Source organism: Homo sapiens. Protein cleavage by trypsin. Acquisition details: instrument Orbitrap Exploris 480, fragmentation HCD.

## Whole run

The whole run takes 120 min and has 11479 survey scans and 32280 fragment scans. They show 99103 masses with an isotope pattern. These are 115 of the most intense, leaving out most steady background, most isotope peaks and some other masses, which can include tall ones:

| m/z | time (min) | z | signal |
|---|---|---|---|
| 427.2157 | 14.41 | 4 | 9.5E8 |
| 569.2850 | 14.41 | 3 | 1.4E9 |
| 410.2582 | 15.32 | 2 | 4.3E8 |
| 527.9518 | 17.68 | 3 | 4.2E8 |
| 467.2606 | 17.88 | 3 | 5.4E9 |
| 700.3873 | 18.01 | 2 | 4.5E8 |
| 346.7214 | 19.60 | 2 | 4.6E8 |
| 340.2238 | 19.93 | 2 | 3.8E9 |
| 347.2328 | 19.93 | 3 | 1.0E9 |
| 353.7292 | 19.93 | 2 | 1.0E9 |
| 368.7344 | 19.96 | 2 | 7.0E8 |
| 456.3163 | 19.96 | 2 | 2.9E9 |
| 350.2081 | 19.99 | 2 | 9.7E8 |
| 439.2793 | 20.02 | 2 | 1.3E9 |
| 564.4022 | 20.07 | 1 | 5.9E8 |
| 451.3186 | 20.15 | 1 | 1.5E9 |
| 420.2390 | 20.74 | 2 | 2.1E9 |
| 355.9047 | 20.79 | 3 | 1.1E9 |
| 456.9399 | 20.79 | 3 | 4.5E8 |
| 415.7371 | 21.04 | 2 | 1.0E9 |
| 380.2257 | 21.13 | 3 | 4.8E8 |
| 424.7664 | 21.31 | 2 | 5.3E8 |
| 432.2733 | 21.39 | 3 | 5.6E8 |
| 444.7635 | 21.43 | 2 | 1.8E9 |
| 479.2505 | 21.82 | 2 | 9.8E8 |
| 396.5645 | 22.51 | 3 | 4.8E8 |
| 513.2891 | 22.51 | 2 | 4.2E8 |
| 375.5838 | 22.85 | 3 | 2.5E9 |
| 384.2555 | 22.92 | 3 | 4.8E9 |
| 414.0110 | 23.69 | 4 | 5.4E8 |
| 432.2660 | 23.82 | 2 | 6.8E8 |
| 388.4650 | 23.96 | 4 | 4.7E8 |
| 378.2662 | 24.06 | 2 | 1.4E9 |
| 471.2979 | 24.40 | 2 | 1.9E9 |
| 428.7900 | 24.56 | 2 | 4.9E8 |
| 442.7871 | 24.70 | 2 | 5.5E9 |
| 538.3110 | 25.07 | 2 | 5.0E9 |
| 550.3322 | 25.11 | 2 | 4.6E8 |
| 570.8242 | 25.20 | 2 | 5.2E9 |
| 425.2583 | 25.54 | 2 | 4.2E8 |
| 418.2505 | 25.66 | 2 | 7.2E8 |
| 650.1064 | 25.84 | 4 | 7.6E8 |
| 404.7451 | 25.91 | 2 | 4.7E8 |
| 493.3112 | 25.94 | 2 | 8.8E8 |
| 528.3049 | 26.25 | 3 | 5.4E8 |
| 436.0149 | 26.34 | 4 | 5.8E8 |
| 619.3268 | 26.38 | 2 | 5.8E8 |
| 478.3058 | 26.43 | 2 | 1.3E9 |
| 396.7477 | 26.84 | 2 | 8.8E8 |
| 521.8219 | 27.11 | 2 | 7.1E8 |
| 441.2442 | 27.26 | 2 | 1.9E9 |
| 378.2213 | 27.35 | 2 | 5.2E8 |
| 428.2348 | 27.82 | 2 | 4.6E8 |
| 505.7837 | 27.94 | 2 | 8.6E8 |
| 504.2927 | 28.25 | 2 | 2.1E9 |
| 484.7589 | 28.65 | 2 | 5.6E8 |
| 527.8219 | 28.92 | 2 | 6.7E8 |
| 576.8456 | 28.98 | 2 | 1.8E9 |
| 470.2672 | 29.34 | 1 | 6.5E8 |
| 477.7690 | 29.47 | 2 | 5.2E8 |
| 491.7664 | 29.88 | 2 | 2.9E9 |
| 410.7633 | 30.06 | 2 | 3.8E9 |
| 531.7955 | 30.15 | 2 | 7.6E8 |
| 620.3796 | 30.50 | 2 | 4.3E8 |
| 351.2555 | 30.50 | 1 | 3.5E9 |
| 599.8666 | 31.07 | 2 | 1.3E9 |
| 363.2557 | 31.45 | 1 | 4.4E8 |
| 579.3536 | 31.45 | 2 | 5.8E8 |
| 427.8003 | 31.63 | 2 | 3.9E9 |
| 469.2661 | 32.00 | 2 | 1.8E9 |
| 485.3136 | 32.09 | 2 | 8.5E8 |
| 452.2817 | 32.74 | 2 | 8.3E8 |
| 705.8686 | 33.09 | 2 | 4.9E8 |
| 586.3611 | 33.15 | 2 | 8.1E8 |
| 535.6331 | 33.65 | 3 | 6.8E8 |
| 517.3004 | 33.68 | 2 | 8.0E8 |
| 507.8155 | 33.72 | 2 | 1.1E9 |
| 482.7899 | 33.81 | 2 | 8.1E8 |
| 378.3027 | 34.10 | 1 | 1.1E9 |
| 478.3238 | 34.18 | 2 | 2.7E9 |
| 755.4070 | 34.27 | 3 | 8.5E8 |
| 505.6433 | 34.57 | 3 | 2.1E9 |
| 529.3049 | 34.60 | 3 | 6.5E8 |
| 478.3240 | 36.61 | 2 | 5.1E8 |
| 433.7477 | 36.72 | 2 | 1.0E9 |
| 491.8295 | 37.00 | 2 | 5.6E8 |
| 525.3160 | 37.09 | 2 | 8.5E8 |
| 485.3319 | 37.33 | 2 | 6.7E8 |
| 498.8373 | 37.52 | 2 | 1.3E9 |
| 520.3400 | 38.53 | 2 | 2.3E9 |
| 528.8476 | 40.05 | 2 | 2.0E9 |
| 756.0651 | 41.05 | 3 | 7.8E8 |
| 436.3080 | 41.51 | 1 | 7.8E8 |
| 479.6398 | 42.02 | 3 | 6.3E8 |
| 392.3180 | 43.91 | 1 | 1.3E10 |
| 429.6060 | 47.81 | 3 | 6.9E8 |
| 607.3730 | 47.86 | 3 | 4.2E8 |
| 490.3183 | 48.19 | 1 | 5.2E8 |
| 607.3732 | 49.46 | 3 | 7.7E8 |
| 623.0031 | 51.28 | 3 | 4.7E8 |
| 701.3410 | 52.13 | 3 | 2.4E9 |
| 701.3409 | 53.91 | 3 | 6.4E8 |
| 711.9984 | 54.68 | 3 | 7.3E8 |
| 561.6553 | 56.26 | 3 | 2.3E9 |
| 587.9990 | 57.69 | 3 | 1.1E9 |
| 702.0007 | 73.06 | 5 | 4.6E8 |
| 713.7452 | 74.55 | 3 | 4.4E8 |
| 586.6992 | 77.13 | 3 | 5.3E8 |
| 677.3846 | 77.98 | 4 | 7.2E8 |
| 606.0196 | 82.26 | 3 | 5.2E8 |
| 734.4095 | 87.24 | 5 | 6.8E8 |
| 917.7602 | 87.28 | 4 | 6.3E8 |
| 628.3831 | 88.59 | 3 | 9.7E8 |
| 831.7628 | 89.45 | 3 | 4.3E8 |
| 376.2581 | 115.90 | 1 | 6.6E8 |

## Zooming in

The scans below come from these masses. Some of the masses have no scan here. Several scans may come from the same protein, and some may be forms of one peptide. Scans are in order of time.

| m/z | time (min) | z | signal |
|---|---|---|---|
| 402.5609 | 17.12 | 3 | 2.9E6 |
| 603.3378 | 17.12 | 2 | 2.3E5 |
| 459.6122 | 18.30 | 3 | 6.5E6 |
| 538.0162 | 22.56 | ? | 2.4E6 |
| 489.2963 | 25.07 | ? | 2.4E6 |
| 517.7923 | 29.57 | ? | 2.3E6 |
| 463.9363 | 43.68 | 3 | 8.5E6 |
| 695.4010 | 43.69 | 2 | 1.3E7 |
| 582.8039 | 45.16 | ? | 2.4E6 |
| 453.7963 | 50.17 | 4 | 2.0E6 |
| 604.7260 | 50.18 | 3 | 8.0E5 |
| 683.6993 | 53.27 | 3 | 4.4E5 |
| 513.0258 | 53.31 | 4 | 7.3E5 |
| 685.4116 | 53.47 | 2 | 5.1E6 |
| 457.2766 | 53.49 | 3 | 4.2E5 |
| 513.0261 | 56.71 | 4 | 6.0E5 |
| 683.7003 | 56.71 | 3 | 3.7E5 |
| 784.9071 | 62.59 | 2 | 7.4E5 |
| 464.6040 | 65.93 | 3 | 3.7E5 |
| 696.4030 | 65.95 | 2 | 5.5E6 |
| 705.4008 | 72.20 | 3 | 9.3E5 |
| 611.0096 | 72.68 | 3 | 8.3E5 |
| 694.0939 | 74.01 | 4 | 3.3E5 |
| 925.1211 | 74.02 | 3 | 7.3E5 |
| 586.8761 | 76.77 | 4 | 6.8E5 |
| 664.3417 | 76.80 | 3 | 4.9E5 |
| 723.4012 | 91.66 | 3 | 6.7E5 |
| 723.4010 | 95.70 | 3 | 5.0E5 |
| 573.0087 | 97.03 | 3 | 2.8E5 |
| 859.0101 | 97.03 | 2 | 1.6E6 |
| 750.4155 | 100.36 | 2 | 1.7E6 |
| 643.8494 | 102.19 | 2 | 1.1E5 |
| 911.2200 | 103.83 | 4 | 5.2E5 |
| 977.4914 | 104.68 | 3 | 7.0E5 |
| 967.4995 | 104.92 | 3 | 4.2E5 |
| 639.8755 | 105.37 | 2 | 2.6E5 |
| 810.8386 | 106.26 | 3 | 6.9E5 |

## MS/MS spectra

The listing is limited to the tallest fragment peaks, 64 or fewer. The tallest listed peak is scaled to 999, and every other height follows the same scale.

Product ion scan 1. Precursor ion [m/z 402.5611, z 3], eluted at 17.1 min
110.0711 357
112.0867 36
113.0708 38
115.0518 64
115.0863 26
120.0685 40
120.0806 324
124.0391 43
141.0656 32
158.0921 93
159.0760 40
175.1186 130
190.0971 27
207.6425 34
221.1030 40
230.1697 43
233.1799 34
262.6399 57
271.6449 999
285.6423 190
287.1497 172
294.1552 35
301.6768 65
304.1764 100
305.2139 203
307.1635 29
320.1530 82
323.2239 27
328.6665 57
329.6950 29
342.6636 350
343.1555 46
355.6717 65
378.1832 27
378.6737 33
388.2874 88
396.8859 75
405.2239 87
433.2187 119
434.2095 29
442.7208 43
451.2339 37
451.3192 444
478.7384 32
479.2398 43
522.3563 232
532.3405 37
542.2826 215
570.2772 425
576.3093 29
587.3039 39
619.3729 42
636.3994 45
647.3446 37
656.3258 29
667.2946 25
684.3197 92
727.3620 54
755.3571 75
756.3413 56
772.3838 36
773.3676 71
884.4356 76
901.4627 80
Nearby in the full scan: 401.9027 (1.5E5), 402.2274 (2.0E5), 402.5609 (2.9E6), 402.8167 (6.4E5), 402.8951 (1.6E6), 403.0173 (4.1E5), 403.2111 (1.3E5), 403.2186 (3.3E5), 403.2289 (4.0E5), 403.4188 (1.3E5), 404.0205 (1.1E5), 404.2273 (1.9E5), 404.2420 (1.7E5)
Peak assignments:
110.07,imm. H
112.09,imm. R-NH3
120.08,imm. F
285.64,b4^2+
287.15,b2-NH3
304.18,b2
305.21,tag ion
342.66,b5^2+
378.18,b6^2+
396.89,precursor-NH3^3+
405.22,a3
433.22,b3
451.32,y1
522.36,y2
542.28,a4
570.28,b4
619.37,y3-NH3
636.40,y3
656.33,a5
667.29,b5-NH3
684.32,b5
727.36,a6
755.36,b6
Candidates:
1) FREHNAK(tmtpro) (0.95)

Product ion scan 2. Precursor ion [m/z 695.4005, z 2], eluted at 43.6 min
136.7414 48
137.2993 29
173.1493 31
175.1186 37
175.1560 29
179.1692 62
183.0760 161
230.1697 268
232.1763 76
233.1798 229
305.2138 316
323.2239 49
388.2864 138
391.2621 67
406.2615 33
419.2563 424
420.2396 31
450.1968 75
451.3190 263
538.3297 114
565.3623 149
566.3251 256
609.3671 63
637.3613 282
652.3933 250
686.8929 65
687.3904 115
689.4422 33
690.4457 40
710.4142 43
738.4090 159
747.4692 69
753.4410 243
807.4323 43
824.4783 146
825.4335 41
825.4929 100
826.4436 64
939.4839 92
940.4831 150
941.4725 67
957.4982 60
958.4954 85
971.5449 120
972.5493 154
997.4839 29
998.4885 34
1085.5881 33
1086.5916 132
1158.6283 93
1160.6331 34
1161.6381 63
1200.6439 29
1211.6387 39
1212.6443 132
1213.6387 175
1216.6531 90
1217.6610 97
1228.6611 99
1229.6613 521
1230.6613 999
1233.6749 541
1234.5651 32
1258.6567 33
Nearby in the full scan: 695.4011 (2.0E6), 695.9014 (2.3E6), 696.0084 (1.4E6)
Peak assignments:
305.21,tag ion
391.26,a1
419.26,b1
451.32,y1
538.33,a2
565.36,y2
566.33,b2
609.37,a3
637.36,b3
652.39,y3
686.89,precursor-NH3^2+
710.41,a4
738.41,b4
753.44,y4
807.43,b5-H2O
824.48,y5
825.43,b5
939.48,b6
971.54,y6
Candidates:
1) (tmtpro)-NFATSNK(tmtpro) (0.99)

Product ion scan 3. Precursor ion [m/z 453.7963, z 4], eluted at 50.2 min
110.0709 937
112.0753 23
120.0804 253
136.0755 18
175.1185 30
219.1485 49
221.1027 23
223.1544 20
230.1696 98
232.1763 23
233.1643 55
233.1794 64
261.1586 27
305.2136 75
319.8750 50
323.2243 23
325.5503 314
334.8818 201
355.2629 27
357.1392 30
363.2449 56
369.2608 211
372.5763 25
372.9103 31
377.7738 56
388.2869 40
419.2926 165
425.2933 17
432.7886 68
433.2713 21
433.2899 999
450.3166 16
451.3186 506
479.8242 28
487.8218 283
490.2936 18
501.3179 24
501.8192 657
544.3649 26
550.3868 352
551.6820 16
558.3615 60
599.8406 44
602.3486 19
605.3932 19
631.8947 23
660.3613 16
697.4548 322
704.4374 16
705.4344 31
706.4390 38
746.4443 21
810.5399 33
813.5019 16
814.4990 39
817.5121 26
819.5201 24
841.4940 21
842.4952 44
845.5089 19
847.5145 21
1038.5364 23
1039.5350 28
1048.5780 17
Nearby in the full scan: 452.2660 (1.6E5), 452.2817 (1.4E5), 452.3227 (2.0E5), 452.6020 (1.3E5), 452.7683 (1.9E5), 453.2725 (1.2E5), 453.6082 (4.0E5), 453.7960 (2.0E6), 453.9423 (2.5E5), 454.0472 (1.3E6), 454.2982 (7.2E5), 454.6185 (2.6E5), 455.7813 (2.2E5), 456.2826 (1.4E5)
Peak assignments:
110.07,imm. H
120.08,imm. F
233.16,int. LF-CO
261.16,int. LF
305.21,tag ion
334.88,b3^3+
369.26,b1^2+
372.58,b4^3+
372.91,b4^3+ iso1
433.29,b2^2+
451.32,y1
501.82,b3^2+
550.39,y2
558.36,b4^2+
631.89,b5^2+
697.45,y3
810.54,y4
Candidates:
1) (tmtpro)-K(tmtpro)QHLFVK(tmtpro) (0.99)

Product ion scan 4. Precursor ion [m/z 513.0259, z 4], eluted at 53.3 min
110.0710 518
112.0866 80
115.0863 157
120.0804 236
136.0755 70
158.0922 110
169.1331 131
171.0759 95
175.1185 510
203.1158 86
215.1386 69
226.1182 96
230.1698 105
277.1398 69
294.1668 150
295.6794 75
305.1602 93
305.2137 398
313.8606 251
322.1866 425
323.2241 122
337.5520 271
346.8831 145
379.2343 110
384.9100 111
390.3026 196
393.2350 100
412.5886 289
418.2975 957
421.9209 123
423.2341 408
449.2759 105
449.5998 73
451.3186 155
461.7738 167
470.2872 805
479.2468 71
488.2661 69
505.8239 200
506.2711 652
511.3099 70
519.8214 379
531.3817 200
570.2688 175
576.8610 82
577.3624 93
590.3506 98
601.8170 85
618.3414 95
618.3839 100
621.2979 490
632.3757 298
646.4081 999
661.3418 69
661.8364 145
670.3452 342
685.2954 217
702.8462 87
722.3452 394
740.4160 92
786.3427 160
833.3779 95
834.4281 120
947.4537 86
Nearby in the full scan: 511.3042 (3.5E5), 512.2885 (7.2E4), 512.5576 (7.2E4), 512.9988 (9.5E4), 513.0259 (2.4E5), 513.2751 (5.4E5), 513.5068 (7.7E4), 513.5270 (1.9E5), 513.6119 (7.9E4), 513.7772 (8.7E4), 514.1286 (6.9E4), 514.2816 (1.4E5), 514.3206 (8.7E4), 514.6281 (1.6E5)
Peak assignments:
110.07,imm. H
112.09,imm. R-NH3
120.08,imm. F
158.09,y1-NH3
175.12,y1
203.12,y3-H2O^2+
226.12,int. PQ
294.17,int. HR
305.16,y2-NH3
305.21,tag ion
313.86,b5^3+
322.19,y2
346.88,b6^3+
379.23,b7^3+
390.30,a1
393.24,int. HRV
418.30,b1
421.92,b8^3+
423.23,y3
461.77,b5-NH3^2+
470.29,b5^2+
506.27,y4-CH4SO
511.31,b6-NH3^2+
519.82,b6^2+
531.38,b2
570.27,y4
621.30,y5-CH4SO
632.38,b8^2+
646.41,b3
685.30,y5
722.35,y6-CH4SO
740.42,b10^2+
786.34,y6
947.45,y8-CH4SO
Candidates:
1) (tmtpro)-LLDHRVPQTDM(ox)TFR (0.99)

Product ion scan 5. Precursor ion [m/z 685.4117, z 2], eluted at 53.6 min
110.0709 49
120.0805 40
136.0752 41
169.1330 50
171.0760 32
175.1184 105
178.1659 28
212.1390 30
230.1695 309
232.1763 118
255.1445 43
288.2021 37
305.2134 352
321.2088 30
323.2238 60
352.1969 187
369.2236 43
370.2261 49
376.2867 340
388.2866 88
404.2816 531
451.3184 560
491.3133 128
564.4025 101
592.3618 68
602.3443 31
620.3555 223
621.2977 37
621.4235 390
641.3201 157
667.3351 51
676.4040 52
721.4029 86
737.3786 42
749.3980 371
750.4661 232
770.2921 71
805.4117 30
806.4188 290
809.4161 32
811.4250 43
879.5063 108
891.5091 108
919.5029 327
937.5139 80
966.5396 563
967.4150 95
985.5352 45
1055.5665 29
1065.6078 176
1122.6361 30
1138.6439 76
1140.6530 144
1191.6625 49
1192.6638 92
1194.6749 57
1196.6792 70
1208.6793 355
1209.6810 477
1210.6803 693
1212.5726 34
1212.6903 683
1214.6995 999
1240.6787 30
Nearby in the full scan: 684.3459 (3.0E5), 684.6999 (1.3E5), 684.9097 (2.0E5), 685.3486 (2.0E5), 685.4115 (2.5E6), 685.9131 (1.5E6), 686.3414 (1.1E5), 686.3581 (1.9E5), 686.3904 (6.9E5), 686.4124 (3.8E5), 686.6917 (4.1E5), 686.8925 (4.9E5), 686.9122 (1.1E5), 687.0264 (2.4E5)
Peak assignments:
305.21,tag ion
376.29,a1
404.28,b1
451.32,y1
491.31,b2
564.40,y2
592.36,a3
602.34,b3-H2O
620.36,b3
621.42,y3
676.40,precursor-H2O^2+
721.40,a4
749.40,b4
750.47,y4
806.42,b5
879.51,y5
891.51,a6
919.50,b6
966.54,y6
Candidates:
1) (tmtpro)-VSQ(deam)EGLK(tmtpro) (0.99)

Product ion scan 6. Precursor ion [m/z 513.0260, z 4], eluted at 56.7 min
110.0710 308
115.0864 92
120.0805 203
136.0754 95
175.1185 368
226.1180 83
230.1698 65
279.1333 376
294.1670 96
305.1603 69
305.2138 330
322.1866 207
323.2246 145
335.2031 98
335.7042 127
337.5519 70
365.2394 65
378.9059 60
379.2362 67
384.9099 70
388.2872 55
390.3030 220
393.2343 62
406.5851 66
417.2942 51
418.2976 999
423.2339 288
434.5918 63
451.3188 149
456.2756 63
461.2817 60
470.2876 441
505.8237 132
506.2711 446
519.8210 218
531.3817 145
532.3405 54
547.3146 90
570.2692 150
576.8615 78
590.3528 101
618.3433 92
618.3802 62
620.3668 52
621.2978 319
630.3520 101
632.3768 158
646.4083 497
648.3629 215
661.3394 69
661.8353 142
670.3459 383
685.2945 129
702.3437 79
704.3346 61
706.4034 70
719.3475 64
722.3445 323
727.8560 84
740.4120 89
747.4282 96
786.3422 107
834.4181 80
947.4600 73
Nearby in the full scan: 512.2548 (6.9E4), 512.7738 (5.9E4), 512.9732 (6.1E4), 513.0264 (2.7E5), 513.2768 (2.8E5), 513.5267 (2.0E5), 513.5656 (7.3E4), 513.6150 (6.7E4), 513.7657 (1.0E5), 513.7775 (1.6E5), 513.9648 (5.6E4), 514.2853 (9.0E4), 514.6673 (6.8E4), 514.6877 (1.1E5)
Same precursor as scan 4, but 3 min later. Recurring here: scan 4's b8^2+, b10^2+, y1, y2, y3, y4, y5 and y6.
Peak assignments:
110.07,imm. H
120.08,imm. F
175.12,y1
226.12,int. PQ
294.17,int. HR
305.16,y2-NH3
305.21,tag ion
322.19,y2
379.24,b7^3+
390.30,a1
393.23,int. HRV
418.30,b1
423.23,y3
461.28,b5-H2O^2+
470.29,b5^2+
506.27,y4-CH4SO
519.82,b6^2+
531.38,b2
570.27,y4
621.30,y5-CH4SO
632.38,b8^2+
646.41,b3
670.35,y11-CH4SO^2+
685.29,y5
702.34,y11^2+
722.34,y6-CH4SO
740.41,b10^2+
786.34,y6
947.46,y8-CH4SO
Candidates:
1) (tmtpro)-LLDHRVPQTDM(ox)TFR (0.99)

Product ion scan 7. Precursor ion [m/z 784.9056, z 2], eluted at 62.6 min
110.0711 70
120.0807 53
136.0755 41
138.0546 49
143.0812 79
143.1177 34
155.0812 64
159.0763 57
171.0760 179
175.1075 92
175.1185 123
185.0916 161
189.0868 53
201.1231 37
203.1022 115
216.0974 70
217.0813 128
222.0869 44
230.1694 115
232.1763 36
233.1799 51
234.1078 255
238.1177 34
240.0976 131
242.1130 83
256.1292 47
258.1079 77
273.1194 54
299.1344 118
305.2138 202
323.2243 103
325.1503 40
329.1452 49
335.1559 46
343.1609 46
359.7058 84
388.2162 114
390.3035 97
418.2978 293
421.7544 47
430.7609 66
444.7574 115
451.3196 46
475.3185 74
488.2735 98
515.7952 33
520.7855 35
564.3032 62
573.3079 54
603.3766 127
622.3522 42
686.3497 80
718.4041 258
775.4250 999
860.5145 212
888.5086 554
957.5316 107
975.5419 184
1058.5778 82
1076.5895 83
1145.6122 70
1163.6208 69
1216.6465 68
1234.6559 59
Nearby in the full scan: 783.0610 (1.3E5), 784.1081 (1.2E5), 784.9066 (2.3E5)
Peak assignments:
159.08,int. SA
171.08,int. ST-H2O
175.11,int. TT-CO
185.09,int. TT-H2O
189.09,int. ST
201.12,int. IS
203.10,int. TT
216.10,y2-H2O
217.08,y2-NH3
234.11,y2
305.21,tag ion
335.16,y3
390.30,a1
418.30,b1
475.32,b2
603.38,b3
718.40,b4
775.43,b5
860.51,a6
888.51,b6
957.53,b7-H2O
975.54,b7
1058.58,b8-H2O
1076.59,b8
1145.61,b9-H2O
1163.62,b9
1216.65,b10-H2O
1234.66,b10
Candidates:
1) (tmtpro)-IGQDGISTSATTN (0.99)

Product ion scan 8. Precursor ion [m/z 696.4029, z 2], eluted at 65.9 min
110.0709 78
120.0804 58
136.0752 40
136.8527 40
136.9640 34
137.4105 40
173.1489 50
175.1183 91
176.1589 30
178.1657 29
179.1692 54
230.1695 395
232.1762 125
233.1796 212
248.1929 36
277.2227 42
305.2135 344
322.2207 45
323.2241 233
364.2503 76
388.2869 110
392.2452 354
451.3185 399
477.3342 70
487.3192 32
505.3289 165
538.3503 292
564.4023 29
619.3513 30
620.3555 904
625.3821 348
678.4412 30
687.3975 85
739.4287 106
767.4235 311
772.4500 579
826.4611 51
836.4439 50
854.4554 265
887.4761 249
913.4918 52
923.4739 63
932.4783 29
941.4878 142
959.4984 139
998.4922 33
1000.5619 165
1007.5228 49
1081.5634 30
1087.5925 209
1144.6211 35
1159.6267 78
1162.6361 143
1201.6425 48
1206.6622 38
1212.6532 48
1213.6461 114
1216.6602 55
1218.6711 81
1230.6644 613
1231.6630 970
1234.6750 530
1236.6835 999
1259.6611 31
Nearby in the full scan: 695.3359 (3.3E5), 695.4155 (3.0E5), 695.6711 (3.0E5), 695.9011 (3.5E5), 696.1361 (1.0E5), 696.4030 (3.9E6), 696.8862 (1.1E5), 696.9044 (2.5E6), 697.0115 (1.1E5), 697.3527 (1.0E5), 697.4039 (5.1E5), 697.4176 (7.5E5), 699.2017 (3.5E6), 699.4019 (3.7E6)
Peak assignments:
120.08,imm. F
305.21,tag ion
364.25,a1
392.25,b1
451.32,y1
477.33,a2
487.32,b2-H2O
505.33,b2
538.35,y2
620.36,b3
625.38,y3
687.40,precursor-H2O^2+
739.43,a4
767.42,b4
772.45,y4
826.46,a5
836.44,b5-H2O
854.46,b5
887.48,y5
913.49,a6
923.47,b6-H2O
941.49,b6
1000.56,y6
Candidates:
1) (tmtpro)-SLDFSSK(tmtpro) (0.99)

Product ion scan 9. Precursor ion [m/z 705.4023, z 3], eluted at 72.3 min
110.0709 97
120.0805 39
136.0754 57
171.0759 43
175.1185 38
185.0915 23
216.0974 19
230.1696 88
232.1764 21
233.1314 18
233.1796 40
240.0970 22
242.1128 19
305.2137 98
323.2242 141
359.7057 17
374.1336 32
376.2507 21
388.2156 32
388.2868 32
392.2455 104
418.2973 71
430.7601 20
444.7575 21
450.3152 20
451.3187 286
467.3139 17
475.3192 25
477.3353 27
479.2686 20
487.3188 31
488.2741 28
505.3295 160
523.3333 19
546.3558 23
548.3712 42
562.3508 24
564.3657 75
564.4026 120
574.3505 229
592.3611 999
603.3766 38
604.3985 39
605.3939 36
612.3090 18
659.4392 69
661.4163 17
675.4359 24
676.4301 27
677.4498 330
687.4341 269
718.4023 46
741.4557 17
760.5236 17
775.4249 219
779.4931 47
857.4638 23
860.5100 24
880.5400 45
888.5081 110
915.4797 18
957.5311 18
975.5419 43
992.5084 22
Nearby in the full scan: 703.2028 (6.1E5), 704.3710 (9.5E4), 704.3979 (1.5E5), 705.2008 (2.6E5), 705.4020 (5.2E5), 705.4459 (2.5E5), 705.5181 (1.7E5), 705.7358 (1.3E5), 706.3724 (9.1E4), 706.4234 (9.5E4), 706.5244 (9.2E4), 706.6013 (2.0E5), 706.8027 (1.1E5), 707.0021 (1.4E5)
Against scan 7, the neutral mass is about 545.39 Da heavier. Recurring here: that scan's b1, b2, b3, b4, b5, b6 and b7. Moved by the same mass: that scan's y2 to 779.49 (y4 here), y3 to 880.54 (y5 here).
Peak assignments:
305.21,tag ion
418.30,b1
451.32,y1
475.32,b2
564.40,y2
603.38,b3
661.42,y3-NH3
718.40,b4
775.42,b5
779.49,y4
860.51,a6
880.54,y5
888.51,b6
957.53,b7-H2O
975.54,b7
Candidates:
1) (tmtpro)-IGQDGISTSATTNLK(tmtpro) (0.99)

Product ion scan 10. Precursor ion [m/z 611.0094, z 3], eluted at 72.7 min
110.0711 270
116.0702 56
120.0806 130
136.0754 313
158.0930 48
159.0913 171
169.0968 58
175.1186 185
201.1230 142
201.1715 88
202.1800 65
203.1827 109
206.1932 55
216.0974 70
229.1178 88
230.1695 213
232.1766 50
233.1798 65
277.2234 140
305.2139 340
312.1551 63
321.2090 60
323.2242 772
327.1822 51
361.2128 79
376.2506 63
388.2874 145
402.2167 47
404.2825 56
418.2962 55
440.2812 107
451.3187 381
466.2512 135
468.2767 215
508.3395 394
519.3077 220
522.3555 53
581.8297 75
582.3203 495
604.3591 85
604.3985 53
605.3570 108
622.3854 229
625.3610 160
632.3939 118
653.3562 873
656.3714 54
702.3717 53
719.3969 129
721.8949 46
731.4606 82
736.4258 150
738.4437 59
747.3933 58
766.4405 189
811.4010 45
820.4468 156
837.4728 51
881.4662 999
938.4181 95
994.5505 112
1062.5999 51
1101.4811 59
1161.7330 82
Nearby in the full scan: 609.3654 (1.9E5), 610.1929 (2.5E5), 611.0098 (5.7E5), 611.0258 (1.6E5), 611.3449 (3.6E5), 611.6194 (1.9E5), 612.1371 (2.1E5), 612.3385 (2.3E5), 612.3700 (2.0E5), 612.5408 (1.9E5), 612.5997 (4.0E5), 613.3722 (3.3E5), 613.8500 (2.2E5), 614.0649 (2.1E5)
Peak assignments:
136.08,imm. Y
201.12,int. LD-CO
216.10,int. TN
229.12,int. LD
305.21,tag ion
440.28,a1
451.32,y1
468.28,b1
508.34,y2
582.32,b2
605.36,y3-NH3
622.39,y3
625.36,y9^2+
653.36,b3
719.40,y4-NH3
736.43,y4
738.44,a4
766.44,b4
820.45,y5-NH3
837.47,y5
881.47,b5
994.55,b6
Candidates:
1) (tmtpro)-YNALDLTNNGK(tmtpro) (0.99)

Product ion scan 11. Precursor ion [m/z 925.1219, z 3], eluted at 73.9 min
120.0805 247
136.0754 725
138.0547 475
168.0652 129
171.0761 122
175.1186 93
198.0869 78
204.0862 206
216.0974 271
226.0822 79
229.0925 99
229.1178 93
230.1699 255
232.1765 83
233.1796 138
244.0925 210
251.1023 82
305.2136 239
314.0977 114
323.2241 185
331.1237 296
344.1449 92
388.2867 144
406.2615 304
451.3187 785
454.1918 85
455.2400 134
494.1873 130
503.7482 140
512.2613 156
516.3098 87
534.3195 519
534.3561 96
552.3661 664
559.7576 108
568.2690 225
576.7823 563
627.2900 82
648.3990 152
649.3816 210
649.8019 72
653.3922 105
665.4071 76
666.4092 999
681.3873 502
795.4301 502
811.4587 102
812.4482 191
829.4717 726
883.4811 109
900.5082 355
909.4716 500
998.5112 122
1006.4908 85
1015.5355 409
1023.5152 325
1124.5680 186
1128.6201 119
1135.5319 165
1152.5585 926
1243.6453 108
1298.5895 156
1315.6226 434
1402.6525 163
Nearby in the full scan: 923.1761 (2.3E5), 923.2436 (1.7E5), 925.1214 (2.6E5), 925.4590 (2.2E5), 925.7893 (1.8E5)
Peak assignments:
120.08,imm. F
136.08,imm. Y
198.09,int. SQ-H2O
216.10,int. SQ
226.08,int. NE-H2O
229.09,int. NN
229.12,int. DL
244.09,int. NE
251.10,int. YS
305.21,tag ion
331.12,int. SQD
344.14,int. DLD
406.26,b1
451.32,y1
494.19,int. NEYS
516.31,b2-H2O
534.32,b2
534.36,y2-H2O
552.37,y2
648.40,y3-H2O
649.38,y3-NH3
653.39,a3
666.41,y3
681.39,b3
795.43,b4
811.46,y4-H2O
812.45,y4-NH3
829.47,y4
883.48,y5-NH3
900.51,y5
909.47,b5
998.51,y6-NH3
1006.49,b6-NH3
1015.54,y6
1023.52,b6
1124.57,a7
1128.62,y7
1135.53,b7-NH3
1152.56,b7
1243.65,y8
1298.59,b8-NH3
1315.62,b8
1402.65,b9
Candidates:
1) (tmtpro)-TQFNNNEYSQDLDAYNTK(tmtpro) (0.99)

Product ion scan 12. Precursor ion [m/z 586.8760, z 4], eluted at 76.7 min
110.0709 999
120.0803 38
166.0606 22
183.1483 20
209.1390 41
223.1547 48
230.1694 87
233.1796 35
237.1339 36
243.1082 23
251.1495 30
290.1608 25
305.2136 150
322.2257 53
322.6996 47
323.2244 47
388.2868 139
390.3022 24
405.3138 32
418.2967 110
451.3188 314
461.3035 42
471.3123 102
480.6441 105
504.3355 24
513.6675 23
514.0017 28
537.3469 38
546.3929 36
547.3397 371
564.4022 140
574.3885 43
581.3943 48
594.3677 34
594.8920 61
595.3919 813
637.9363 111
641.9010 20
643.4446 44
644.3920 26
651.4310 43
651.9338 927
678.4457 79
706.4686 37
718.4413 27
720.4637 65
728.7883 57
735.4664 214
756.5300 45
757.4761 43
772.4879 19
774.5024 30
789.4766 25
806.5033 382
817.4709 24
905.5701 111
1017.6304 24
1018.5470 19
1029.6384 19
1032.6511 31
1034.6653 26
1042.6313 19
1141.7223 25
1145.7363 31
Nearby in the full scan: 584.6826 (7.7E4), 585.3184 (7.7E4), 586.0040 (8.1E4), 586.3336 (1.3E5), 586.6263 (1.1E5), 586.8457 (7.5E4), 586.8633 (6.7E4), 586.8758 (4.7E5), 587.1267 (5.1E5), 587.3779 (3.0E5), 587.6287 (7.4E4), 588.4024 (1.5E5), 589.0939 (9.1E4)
Peak assignments:
110.07,imm. H
209.14,int. HV-CO
223.15,int. LH-CO
237.13,int. HV
243.11,int. AGN
251.15,int. LH
305.21,tag ion
390.30,a1
418.30,b1
451.32,y1
480.64,b7^3+
513.67,b8^3+
514.00,b8^3+ iso1
537.35,b9^3+
546.39,y2-H2O
547.34,b2
564.40,y2
594.37,b11^3+
595.39,b5^2+
643.44,int. PLK(tmtpro)
644.39,b3
651.93,b6^2+
678.45,y3
718.44,y4-NH3
720.46,b7^2+
735.47,y4
756.53,int. PLK(tmtpro)L
757.48,b4
772.49,int. EPLK(tmtpro)
789.48,y5-NH3
806.50,y5
905.57,y6
1042.63,y7
Candidates:
1) (tmtpro)-LEPLK(tmtpro)LHVAGNLK(tmtpro) (0.99)

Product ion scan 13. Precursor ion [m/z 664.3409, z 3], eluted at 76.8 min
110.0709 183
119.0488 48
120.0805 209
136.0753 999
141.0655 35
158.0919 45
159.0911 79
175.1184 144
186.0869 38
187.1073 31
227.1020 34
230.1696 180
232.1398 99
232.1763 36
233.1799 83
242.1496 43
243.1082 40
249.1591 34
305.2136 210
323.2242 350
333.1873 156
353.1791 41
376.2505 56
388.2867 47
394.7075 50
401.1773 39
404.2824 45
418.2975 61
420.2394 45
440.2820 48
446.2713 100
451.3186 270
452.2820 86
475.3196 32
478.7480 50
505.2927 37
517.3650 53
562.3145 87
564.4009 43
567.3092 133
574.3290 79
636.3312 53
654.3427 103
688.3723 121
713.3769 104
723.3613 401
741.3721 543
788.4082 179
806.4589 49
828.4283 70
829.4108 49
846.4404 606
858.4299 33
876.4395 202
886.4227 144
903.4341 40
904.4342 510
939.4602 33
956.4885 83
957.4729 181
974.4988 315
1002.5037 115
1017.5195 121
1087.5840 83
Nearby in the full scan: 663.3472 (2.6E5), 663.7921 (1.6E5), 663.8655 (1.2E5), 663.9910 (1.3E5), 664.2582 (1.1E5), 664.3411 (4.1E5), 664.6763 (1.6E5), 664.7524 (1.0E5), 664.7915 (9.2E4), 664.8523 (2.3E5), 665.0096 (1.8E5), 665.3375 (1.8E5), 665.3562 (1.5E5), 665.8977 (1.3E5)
Peak assignments:
120.08,imm. F
136.08,imm. Y
158.09,y1-NH3
175.12,y1
186.09,int. QG
232.14,y2
242.15,int. LQ
243.11,int. NQ
305.21,tag ion
333.19,y3
401.18,int. QGTN
446.27,y4
452.28,b1
478.75,y9-H2O^2+
567.31,b2
574.33,y5
636.33,b3-H2O
654.34,b3
688.37,y6
713.38,a4
723.36,b4-H2O
741.37,b4
828.43,y8-H2O
829.41,y8-NH3
846.44,y8
876.44,a5
886.42,b5-H2O
904.43,b5
956.49,y9-H2O
957.47,y9-NH3
974.50,y9
1017.52,b6
1087.58,y10
Candidates:
1) (tmtpro)-FN(deam)SSYLQGTNQITGR (0.99)

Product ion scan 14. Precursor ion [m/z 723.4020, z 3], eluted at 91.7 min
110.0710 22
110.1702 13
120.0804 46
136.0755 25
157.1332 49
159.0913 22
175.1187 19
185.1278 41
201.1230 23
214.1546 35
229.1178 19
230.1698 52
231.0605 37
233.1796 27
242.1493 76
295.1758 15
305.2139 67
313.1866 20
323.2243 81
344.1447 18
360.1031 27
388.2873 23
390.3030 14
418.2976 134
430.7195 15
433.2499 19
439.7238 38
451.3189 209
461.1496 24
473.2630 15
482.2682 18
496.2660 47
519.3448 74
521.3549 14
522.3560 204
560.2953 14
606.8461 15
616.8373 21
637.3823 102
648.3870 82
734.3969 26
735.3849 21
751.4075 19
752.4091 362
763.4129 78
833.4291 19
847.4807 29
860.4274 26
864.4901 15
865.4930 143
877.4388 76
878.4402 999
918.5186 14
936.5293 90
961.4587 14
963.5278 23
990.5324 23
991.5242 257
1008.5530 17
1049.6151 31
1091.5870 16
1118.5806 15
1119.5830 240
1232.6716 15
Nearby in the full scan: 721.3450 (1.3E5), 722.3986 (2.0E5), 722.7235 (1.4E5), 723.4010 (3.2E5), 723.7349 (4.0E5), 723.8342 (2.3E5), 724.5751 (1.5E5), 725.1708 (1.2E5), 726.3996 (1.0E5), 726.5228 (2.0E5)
Peak assignments:
157.13,int. IA-CO
185.13,int. IA
201.12,int. DI-CO
214.15,int. IQ-CO
229.12,int. DI
231.06,int. N(deam)D
242.15,int. IQ
305.21,tag ion
313.19,int. QIA
344.14,int. N(deam)DI
360.10,int. EN(deam)D
390.30,a1
418.30,b1
433.25,y5^2+
451.32,y1
461.15,int. TEN(deam)D
519.34,b2
522.36,y2
637.38,y3
648.39,b3
734.40,y4-H2O
735.38,y4-NH3
752.41,y4
763.41,b4
847.48,y5-H2O
860.43,b5-H2O
865.49,y5
878.44,b5
918.52,y6-H2O
936.53,y6
963.53,a6
991.52,b6
1049.62,y7
1091.59,a7
1119.58,b7
1232.67,b8
Candidates:
1) (tmtpro)-ITEN(deam)DIQIALDDAK(tmtpro) (0.99)

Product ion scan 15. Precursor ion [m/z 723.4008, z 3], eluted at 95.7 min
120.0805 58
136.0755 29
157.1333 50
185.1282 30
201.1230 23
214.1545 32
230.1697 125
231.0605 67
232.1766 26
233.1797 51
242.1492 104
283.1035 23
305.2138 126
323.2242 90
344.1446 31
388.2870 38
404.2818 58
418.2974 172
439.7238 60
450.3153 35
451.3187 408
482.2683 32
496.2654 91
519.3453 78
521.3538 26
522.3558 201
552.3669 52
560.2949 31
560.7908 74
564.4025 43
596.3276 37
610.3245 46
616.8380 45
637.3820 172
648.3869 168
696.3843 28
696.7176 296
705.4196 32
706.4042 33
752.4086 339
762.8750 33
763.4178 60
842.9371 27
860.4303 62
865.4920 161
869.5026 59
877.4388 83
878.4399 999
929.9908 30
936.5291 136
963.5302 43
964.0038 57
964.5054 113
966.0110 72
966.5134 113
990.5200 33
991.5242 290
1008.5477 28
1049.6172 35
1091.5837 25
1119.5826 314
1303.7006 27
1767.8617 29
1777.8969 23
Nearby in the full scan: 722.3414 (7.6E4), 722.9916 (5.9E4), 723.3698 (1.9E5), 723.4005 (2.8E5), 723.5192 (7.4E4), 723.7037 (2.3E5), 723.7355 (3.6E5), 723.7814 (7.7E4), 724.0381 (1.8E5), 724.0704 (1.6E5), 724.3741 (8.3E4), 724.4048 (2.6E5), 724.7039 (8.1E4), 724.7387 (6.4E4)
Same precursor as scan 14, but 4 min later. The peaks in common include that scan's b7, y1, y2, y3, y4, y5, y6 and y7.
Peak assignments:
157.13,int. IA-CO
185.13,int. IA
214.15,int. IQ-CO
231.06,int. N(deam)D
242.15,int. IQ
305.21,tag ion
344.14,int. N(deam)DI
418.30,b1
451.32,y1
519.35,b2
522.36,y2
637.38,y3
648.39,b3
752.41,y4
763.42,b4
860.43,b5-H2O
865.49,y5
878.44,b5
936.53,y6
963.53,a6
991.52,b6
1049.62,y7
1091.58,a7
1119.58,b7
1303.70,b9
Candidates:
1) (tmtpro)-ITEN(deam)DIQIALDDAK(tmtpro) (0.99)

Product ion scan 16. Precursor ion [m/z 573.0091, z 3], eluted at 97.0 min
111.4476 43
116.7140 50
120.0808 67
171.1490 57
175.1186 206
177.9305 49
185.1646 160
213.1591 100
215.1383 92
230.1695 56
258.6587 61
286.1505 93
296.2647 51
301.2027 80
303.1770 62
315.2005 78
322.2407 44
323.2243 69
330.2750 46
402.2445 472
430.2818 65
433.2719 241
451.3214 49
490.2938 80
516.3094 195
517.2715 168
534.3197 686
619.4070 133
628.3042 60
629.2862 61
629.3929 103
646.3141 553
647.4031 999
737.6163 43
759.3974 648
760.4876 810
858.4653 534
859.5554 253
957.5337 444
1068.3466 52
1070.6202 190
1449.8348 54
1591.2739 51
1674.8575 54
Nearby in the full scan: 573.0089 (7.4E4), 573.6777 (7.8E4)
Peak assignments:
175.12,y1
185.16,int. IV-CO
213.16,int. IV
215.14,int. TI
286.15,y2-NH3
303.18,y2
402.24,y3
433.27,b1
516.31,b2-H2O
517.27,y4
534.32,b2
619.41,a3
628.30,y5-H2O
629.29,y5-NH3
629.39,b3-H2O
646.31,y5
647.40,b3
759.40,y6
760.49,b4
858.47,y7
859.56,b5
957.53,y8
1070.62,y9
Candidates:
1) (tmtpro)-QTIIVVLEN(deam)VQR (0.99)

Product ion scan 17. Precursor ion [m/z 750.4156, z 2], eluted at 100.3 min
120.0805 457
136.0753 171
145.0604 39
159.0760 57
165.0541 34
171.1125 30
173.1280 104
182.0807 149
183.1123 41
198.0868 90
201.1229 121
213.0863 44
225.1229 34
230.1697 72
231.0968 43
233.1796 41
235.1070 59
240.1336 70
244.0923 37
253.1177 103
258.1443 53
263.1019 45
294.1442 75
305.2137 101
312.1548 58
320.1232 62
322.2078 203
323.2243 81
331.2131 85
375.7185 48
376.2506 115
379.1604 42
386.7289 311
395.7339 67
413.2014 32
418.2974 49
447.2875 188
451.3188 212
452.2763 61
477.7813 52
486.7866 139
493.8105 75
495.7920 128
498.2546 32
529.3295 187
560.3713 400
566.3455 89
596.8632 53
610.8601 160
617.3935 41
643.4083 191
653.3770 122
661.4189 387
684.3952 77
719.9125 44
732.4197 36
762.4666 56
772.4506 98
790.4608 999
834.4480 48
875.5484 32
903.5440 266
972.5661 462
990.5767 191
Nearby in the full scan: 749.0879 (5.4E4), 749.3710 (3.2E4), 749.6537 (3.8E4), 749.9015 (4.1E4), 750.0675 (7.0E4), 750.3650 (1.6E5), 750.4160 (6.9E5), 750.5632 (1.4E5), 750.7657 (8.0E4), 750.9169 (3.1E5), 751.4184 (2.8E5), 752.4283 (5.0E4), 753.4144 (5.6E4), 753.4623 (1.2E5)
Peak assignments:
136.08,imm. Y
145.06,int. GS
159.08,int. SA
171.11,int. LG
173.13,int. LS-CO
182.08,y1
183.11,int. LS-H2O
201.12,int. LS
213.09,int. TE-H2O
231.10,int. TE
235.11,y2-H2O
240.13,int. SLG-H2O
253.12,y2
258.14,int. SLG
305.21,tag ion
376.25,b1
379.16,y4-H2O
447.29,b2
560.37,b3
643.41,b4-H2O
661.42,b4
762.47,a5
772.45,b5-H2O
790.46,b5
875.55,a6
903.54,b6
972.57,b7-H2O
990.58,b7
Candidates:
1) (tmtpro)-AALTELSLGSAY (0.99)

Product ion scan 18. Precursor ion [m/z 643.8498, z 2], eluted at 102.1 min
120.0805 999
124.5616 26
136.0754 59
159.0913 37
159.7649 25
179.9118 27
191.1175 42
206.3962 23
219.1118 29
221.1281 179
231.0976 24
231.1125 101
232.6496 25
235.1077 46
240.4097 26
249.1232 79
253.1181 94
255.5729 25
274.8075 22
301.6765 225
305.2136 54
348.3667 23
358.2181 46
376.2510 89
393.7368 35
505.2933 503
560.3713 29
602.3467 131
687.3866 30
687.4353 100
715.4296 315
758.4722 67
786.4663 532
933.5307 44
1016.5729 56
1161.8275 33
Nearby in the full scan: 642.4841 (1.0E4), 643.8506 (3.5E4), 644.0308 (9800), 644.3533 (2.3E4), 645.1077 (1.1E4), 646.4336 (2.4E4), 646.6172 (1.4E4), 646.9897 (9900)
Peak assignments:
120.08,imm. F
191.12,int. AF-CO
219.11,int. AF
221.13,int. FT-CO
231.11,int. FT-H2O
235.11,y2-H2O
249.12,int. FT
253.12,y2
305.21,tag ion
376.25,b1
505.29,b2
602.35,b3
687.44,a4
715.43,b4
758.47,a5
786.47,b5
933.53,b6
1016.57,b7-H2O
Candidates:
1) (tmtpro)-AEPLAFTFS (0.99)

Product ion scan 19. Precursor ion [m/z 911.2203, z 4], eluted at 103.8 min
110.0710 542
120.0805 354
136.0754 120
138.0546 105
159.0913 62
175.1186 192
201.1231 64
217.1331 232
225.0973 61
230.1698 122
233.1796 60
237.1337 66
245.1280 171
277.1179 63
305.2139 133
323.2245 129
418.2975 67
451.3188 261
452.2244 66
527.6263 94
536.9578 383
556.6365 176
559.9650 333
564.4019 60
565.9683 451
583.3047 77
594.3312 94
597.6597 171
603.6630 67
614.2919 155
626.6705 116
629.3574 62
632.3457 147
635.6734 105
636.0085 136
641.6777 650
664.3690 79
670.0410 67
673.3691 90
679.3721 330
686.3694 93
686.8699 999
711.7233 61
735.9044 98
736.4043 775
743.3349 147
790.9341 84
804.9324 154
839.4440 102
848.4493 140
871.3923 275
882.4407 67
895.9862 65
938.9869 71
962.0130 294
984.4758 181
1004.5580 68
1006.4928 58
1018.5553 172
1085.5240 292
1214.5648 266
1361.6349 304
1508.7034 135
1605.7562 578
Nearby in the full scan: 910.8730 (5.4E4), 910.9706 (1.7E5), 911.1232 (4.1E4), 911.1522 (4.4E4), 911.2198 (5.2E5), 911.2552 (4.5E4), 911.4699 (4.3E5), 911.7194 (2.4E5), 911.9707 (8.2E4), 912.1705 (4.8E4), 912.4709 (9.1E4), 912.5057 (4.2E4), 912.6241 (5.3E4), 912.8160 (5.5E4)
Peak assignments:
110.07,imm. H
120.08,imm. F
136.08,imm. Y
175.12,y1
201.12,int. SI
217.13,int. PF-CO
225.10,int. HS
237.13,int. VH
245.13,int. PF
277.12,int. FE
305.21,tag ion
452.22,int. HSIN
536.96,b8^3+
565.97,b9^3+
583.30,b2
603.66,b10^3+
614.29,y4
629.36,b5^2+
641.68,b11^3+
679.37,b12^3+
686.87,b6^2+
711.72,b13^3+
736.40,b7^2+
743.33,y5
804.93,b8^2+
839.44,b9-H2O^2+
848.45,b9^2+
871.39,y6
895.99,b10-H2O^2+
962.01,b11^2+
984.48,y7
1018.56,b12^2+
1085.52,y8
1214.56,y9
1361.63,y10
1508.70,y11
1605.76,y12
Candidates:
1) (tmtpro)-YDK(tmtpro)NQDVHSINLPFFETLQEYFER as its M+1 isotope (0.99)

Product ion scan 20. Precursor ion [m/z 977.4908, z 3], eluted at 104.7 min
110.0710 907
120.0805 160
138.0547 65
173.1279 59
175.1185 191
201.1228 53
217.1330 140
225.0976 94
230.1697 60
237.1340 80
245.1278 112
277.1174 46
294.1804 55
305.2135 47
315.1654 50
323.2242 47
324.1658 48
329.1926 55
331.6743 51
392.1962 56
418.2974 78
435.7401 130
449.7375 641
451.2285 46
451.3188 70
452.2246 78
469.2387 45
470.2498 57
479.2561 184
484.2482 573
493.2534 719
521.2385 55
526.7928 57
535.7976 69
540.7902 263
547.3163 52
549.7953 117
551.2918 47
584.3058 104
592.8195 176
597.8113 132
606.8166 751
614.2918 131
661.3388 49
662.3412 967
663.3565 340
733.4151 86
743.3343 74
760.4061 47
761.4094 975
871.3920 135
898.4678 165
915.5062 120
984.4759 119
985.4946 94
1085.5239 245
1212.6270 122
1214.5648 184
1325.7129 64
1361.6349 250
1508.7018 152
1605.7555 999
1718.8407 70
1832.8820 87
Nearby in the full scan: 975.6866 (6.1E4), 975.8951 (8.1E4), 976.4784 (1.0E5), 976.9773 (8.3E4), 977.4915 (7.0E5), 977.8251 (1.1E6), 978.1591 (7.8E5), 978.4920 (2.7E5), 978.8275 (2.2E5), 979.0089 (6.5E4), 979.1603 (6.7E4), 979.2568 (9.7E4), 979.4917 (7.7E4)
Peak assignments:
110.07,imm. H
120.08,imm. F
173.13,int. SI-CO
175.12,y1
201.12,int. SI
217.13,int. PF-CO
225.10,int. HS
237.13,int. VH
245.13,int. PF
277.12,int. FE
305.21,tag ion
315.17,int. SIN
324.17,int. VHS
392.20,int. PFF
449.74,b5^2+
451.23,y3
452.22,int. HSIN
484.25,b6-H2O^2+
493.25,b6^2+
521.24,int. PFFE
540.79,b7-H2O^2+
547.32,b2
549.80,b7^2+
597.81,b8-H2O^2+
606.82,b8^2+
614.29,y4
662.34,b3
663.36,b9^2+
733.42,a4
743.33,y5
761.41,b4
871.39,y6
898.47,b5
984.48,y7
985.49,b6
1085.52,y8
1212.63,b8
1214.56,y9
1325.71,b9
1361.63,y10
1508.70,y11
1605.76,y12
1718.84,y13
1832.88,y14
Candidates:
1) (tmtpro)-NQDVHSINLPFFETLQEYFER (0.99)

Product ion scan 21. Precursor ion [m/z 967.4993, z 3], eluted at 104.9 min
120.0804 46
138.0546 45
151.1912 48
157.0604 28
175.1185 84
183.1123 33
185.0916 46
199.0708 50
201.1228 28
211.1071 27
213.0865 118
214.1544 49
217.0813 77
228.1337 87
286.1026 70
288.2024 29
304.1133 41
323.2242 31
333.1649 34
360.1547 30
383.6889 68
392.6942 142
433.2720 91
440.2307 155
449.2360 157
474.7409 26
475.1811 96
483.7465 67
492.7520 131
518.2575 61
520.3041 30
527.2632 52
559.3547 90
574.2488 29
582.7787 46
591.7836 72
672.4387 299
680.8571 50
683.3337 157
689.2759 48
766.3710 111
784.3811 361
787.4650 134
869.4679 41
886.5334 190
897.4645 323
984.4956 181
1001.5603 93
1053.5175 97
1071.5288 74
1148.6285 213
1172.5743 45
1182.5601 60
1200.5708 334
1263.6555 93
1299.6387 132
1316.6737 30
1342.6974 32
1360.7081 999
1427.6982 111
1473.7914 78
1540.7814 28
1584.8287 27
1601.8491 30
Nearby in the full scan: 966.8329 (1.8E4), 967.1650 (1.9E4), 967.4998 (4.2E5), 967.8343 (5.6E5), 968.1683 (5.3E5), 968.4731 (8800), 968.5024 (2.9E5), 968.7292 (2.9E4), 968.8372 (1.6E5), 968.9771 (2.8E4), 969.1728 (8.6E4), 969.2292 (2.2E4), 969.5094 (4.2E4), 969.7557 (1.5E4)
Peak assignments:
120.08,imm. F
175.12,y1
183.11,int. LS-H2O
185.09,int. PD-CO
199.07,int. SE-H2O
201.12,int. LS
213.09,int. PD
217.08,int. SE
228.13,int. VQ
286.10,int. SSE-H2O
288.20,y2
304.11,int. SSE
360.15,int. PDF
433.27,b1
475.18,int. PDFD
520.30,b2
559.35,y5
574.25,int. PDFDV
672.44,y6
680.86,y12^2+
683.33,b3
689.28,int. PDFDVD
766.37,b4-H2O
784.38,b4
787.47,y7
869.47,a5
886.53,y8
897.46,b5
984.50,b6
1001.56,y9
1053.52,b7-H2O
1071.53,b7
1148.63,y10
1172.57,a8
1182.56,b8-H2O
1200.57,b8
1263.66,y11
1299.64,b9
1342.70,y12-H2O
1360.71,y12
1427.70,b10
1473.79,y13
1540.78,b11
1584.83,y14-NH3
1601.85,y14
Candidates:
1) (tmtpro)-QSM(diox)TLSSEVQIPDFDVDLGTILR (0.90)

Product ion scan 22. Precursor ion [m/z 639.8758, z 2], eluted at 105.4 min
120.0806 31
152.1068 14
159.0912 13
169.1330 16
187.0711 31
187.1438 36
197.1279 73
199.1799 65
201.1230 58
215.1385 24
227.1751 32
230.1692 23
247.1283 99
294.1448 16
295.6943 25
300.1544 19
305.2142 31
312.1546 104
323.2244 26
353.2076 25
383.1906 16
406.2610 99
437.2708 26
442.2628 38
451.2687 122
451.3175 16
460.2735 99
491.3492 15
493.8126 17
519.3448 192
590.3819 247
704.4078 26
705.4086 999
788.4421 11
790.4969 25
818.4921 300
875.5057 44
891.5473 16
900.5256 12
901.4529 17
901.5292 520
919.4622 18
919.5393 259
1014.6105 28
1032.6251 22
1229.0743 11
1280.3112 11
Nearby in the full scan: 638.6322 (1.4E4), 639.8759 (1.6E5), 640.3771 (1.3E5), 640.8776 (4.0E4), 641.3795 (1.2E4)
Peak assignments:
187.07,int. AD
187.14,int. LT-CO
197.13,int. LT-H2O
199.18,int. LL-CO
215.14,int. LT
227.18,int. LL
247.13,y2
300.15,int. LAD
305.21,tag ion
406.26,b1
491.35,a2
519.34,b2
590.38,b3
705.41,b4
790.50,a5
818.49,b5
891.55,a6
901.53,b6-H2O
919.54,b6
1014.61,b7-H2O
1032.63,b7
Candidates:
1) (tmtpro)-TLADLTLLD (0.99)

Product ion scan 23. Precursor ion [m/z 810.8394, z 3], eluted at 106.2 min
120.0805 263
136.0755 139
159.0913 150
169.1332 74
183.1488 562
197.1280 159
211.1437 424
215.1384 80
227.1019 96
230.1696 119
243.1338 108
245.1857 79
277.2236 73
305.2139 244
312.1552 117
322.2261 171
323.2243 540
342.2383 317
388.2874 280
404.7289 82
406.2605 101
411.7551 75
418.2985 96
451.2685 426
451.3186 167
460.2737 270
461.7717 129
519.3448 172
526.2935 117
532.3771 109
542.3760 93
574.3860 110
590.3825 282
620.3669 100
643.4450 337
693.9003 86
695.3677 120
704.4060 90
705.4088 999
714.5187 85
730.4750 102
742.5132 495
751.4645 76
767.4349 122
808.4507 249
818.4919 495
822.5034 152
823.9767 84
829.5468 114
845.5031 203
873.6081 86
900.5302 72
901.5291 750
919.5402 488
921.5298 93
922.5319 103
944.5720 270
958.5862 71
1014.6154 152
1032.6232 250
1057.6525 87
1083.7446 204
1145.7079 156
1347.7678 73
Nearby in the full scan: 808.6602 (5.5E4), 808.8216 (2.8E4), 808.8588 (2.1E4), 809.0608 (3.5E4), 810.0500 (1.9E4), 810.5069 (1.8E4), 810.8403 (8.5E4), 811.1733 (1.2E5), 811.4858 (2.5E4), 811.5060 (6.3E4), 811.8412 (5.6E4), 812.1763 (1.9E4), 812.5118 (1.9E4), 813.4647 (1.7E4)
Compared with scan 22, the neutral mass is about 1151.76 Da heavier. Shared peaks include scan 22's b1, b2, b3, b4, b5, b6 and b7.
Peak assignments:
245.19,y2
305.21,tag ion
342.24,y3
406.26,b1
519.34,b2
542.38,y7^2+
590.38,b3
643.45,int. PIK(tmtpro)
705.41,b4
730.48,int. SPIK(tmtpro)
742.51,int. PIK(tmtpro)V
818.49,b5
873.61,y5
901.53,b6-H2O
919.54,b6
1014.62,b7-H2O
1032.62,b7
1083.74,y7
1145.71,b8
1347.77,b10
Candidates:
1) (tmtpro)-TLADLTLLDSPIK(tmtpro)VPLL (0.99)

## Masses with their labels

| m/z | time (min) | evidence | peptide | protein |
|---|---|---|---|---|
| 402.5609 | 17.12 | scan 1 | FREHNAK(tmtpro) | APOB |
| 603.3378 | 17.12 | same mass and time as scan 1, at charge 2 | FREHNAK(tmtpro) | APOB |
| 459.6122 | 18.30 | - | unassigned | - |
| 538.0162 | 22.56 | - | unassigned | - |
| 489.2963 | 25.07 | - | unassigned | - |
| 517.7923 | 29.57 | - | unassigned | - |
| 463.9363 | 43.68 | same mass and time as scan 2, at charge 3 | (tmtpro)-NFATSNK(tmtpro) | APOB |
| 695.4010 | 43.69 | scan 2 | (tmtpro)-NFATSNK(tmtpro) | APOB |
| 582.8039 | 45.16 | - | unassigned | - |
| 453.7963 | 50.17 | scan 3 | (tmtpro)-K(tmtpro)QHLFVK(tmtpro) | APOB |
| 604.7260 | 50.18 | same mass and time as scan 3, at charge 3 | (tmtpro)-K(tmtpro)QHLFVK(tmtpro) | APOB |
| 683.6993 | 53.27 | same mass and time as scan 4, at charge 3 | (tmtpro)-LLDHRVPQTDM(ox)TFR | APOB |
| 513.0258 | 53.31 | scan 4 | (tmtpro)-LLDHRVPQTDM(ox)TFR | APOB |
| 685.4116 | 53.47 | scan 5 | (tmtpro)-VSQ(deam)EGLK(tmtpro) | APOB |
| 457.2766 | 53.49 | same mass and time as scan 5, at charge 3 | (tmtpro)-VSQ(deam)EGLK(tmtpro) | APOB |
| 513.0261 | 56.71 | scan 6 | (tmtpro)-LLDHRVPQTDM(ox)TFR | APOB |
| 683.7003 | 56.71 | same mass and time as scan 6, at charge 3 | (tmtpro)-LLDHRVPQTDM(ox)TFR | APOB |
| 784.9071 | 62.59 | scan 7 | (tmtpro)-IGQDGISTSATTN | APOB |
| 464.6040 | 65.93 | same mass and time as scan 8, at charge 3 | (tmtpro)-SLDFSSK(tmtpro) | APOB |
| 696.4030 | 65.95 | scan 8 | (tmtpro)-SLDFSSK(tmtpro) | APOB |
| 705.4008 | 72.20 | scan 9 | (tmtpro)-IGQDGISTSATTNLK(tmtpro) | APOB |
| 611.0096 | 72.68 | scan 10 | (tmtpro)-YNALDLTNNGK(tmtpro) | APOB |
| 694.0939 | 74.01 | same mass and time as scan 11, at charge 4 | (tmtpro)-TQFNNNEYSQDLDAYNTK(tmtpro) | APOB |
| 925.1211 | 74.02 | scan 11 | (tmtpro)-TQFNNNEYSQDLDAYNTK(tmtpro) | APOB |
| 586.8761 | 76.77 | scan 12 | (tmtpro)-LEPLK(tmtpro)LHVAGNLK(tmtpro) | APOB |
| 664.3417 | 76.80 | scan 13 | (tmtpro)-FN(deam)SSYLQGTNQITGR | APOB |
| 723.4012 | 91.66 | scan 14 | (tmtpro)-ITEN(deam)DIQIALDDAK(tmtpro) | APOB |
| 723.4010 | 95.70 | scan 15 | (tmtpro)-ITEN(deam)DIQIALDDAK(tmtpro) | APOB |
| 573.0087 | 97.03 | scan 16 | (tmtpro)-QTIIVVLEN(deam)VQR | APOB |
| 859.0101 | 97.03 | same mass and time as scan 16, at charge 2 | (tmtpro)-QTIIVVLEN(deam)VQR | APOB |
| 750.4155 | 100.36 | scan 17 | (tmtpro)-AALTELSLGSAY | APOB |
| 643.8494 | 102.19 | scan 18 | (tmtpro)-AEPLAFTFS | APOB |
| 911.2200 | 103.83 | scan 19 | (tmtpro)-YDK(tmtpro)NQDVHSINLPFFETLQEYFER as its M+1 isotope | APOB |
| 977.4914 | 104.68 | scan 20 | (tmtpro)-NQDVHSINLPFFETLQEYFER | APOB |
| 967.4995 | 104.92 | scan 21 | (tmtpro)-QSM(diox)TLSSEVQIPDFDVDLGTILR | APOB |
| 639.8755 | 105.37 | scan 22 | (tmtpro)-TLADLTLLD | APOB |
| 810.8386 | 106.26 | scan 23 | (tmtpro)-TLADLTLLDSPIK(tmtpro)VPLL | APOB |

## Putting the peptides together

- Scans 1, 2, 3, 4, 5, 6, 7, 8, 9, 10, 11, 12, 13, 14, 15, 16, 17, 18, 19, 20, 21, 22 and 23: 21 peptides of Apolipoprotein B-100 (APOB, P04114). These scans cover residues 1056-1078, 1211-1224, 1476-1482, 1522-1536, 1580-1586, 1647-1661, 1690-1696, 1703-1714, 1731-1737, 1763-1769, 1803-1813, 1816-1828, 1935-1943, 1985-2002, 2013-2029, 2060-2083, 2086-2097 and 2151-2164 of its 4563 residues.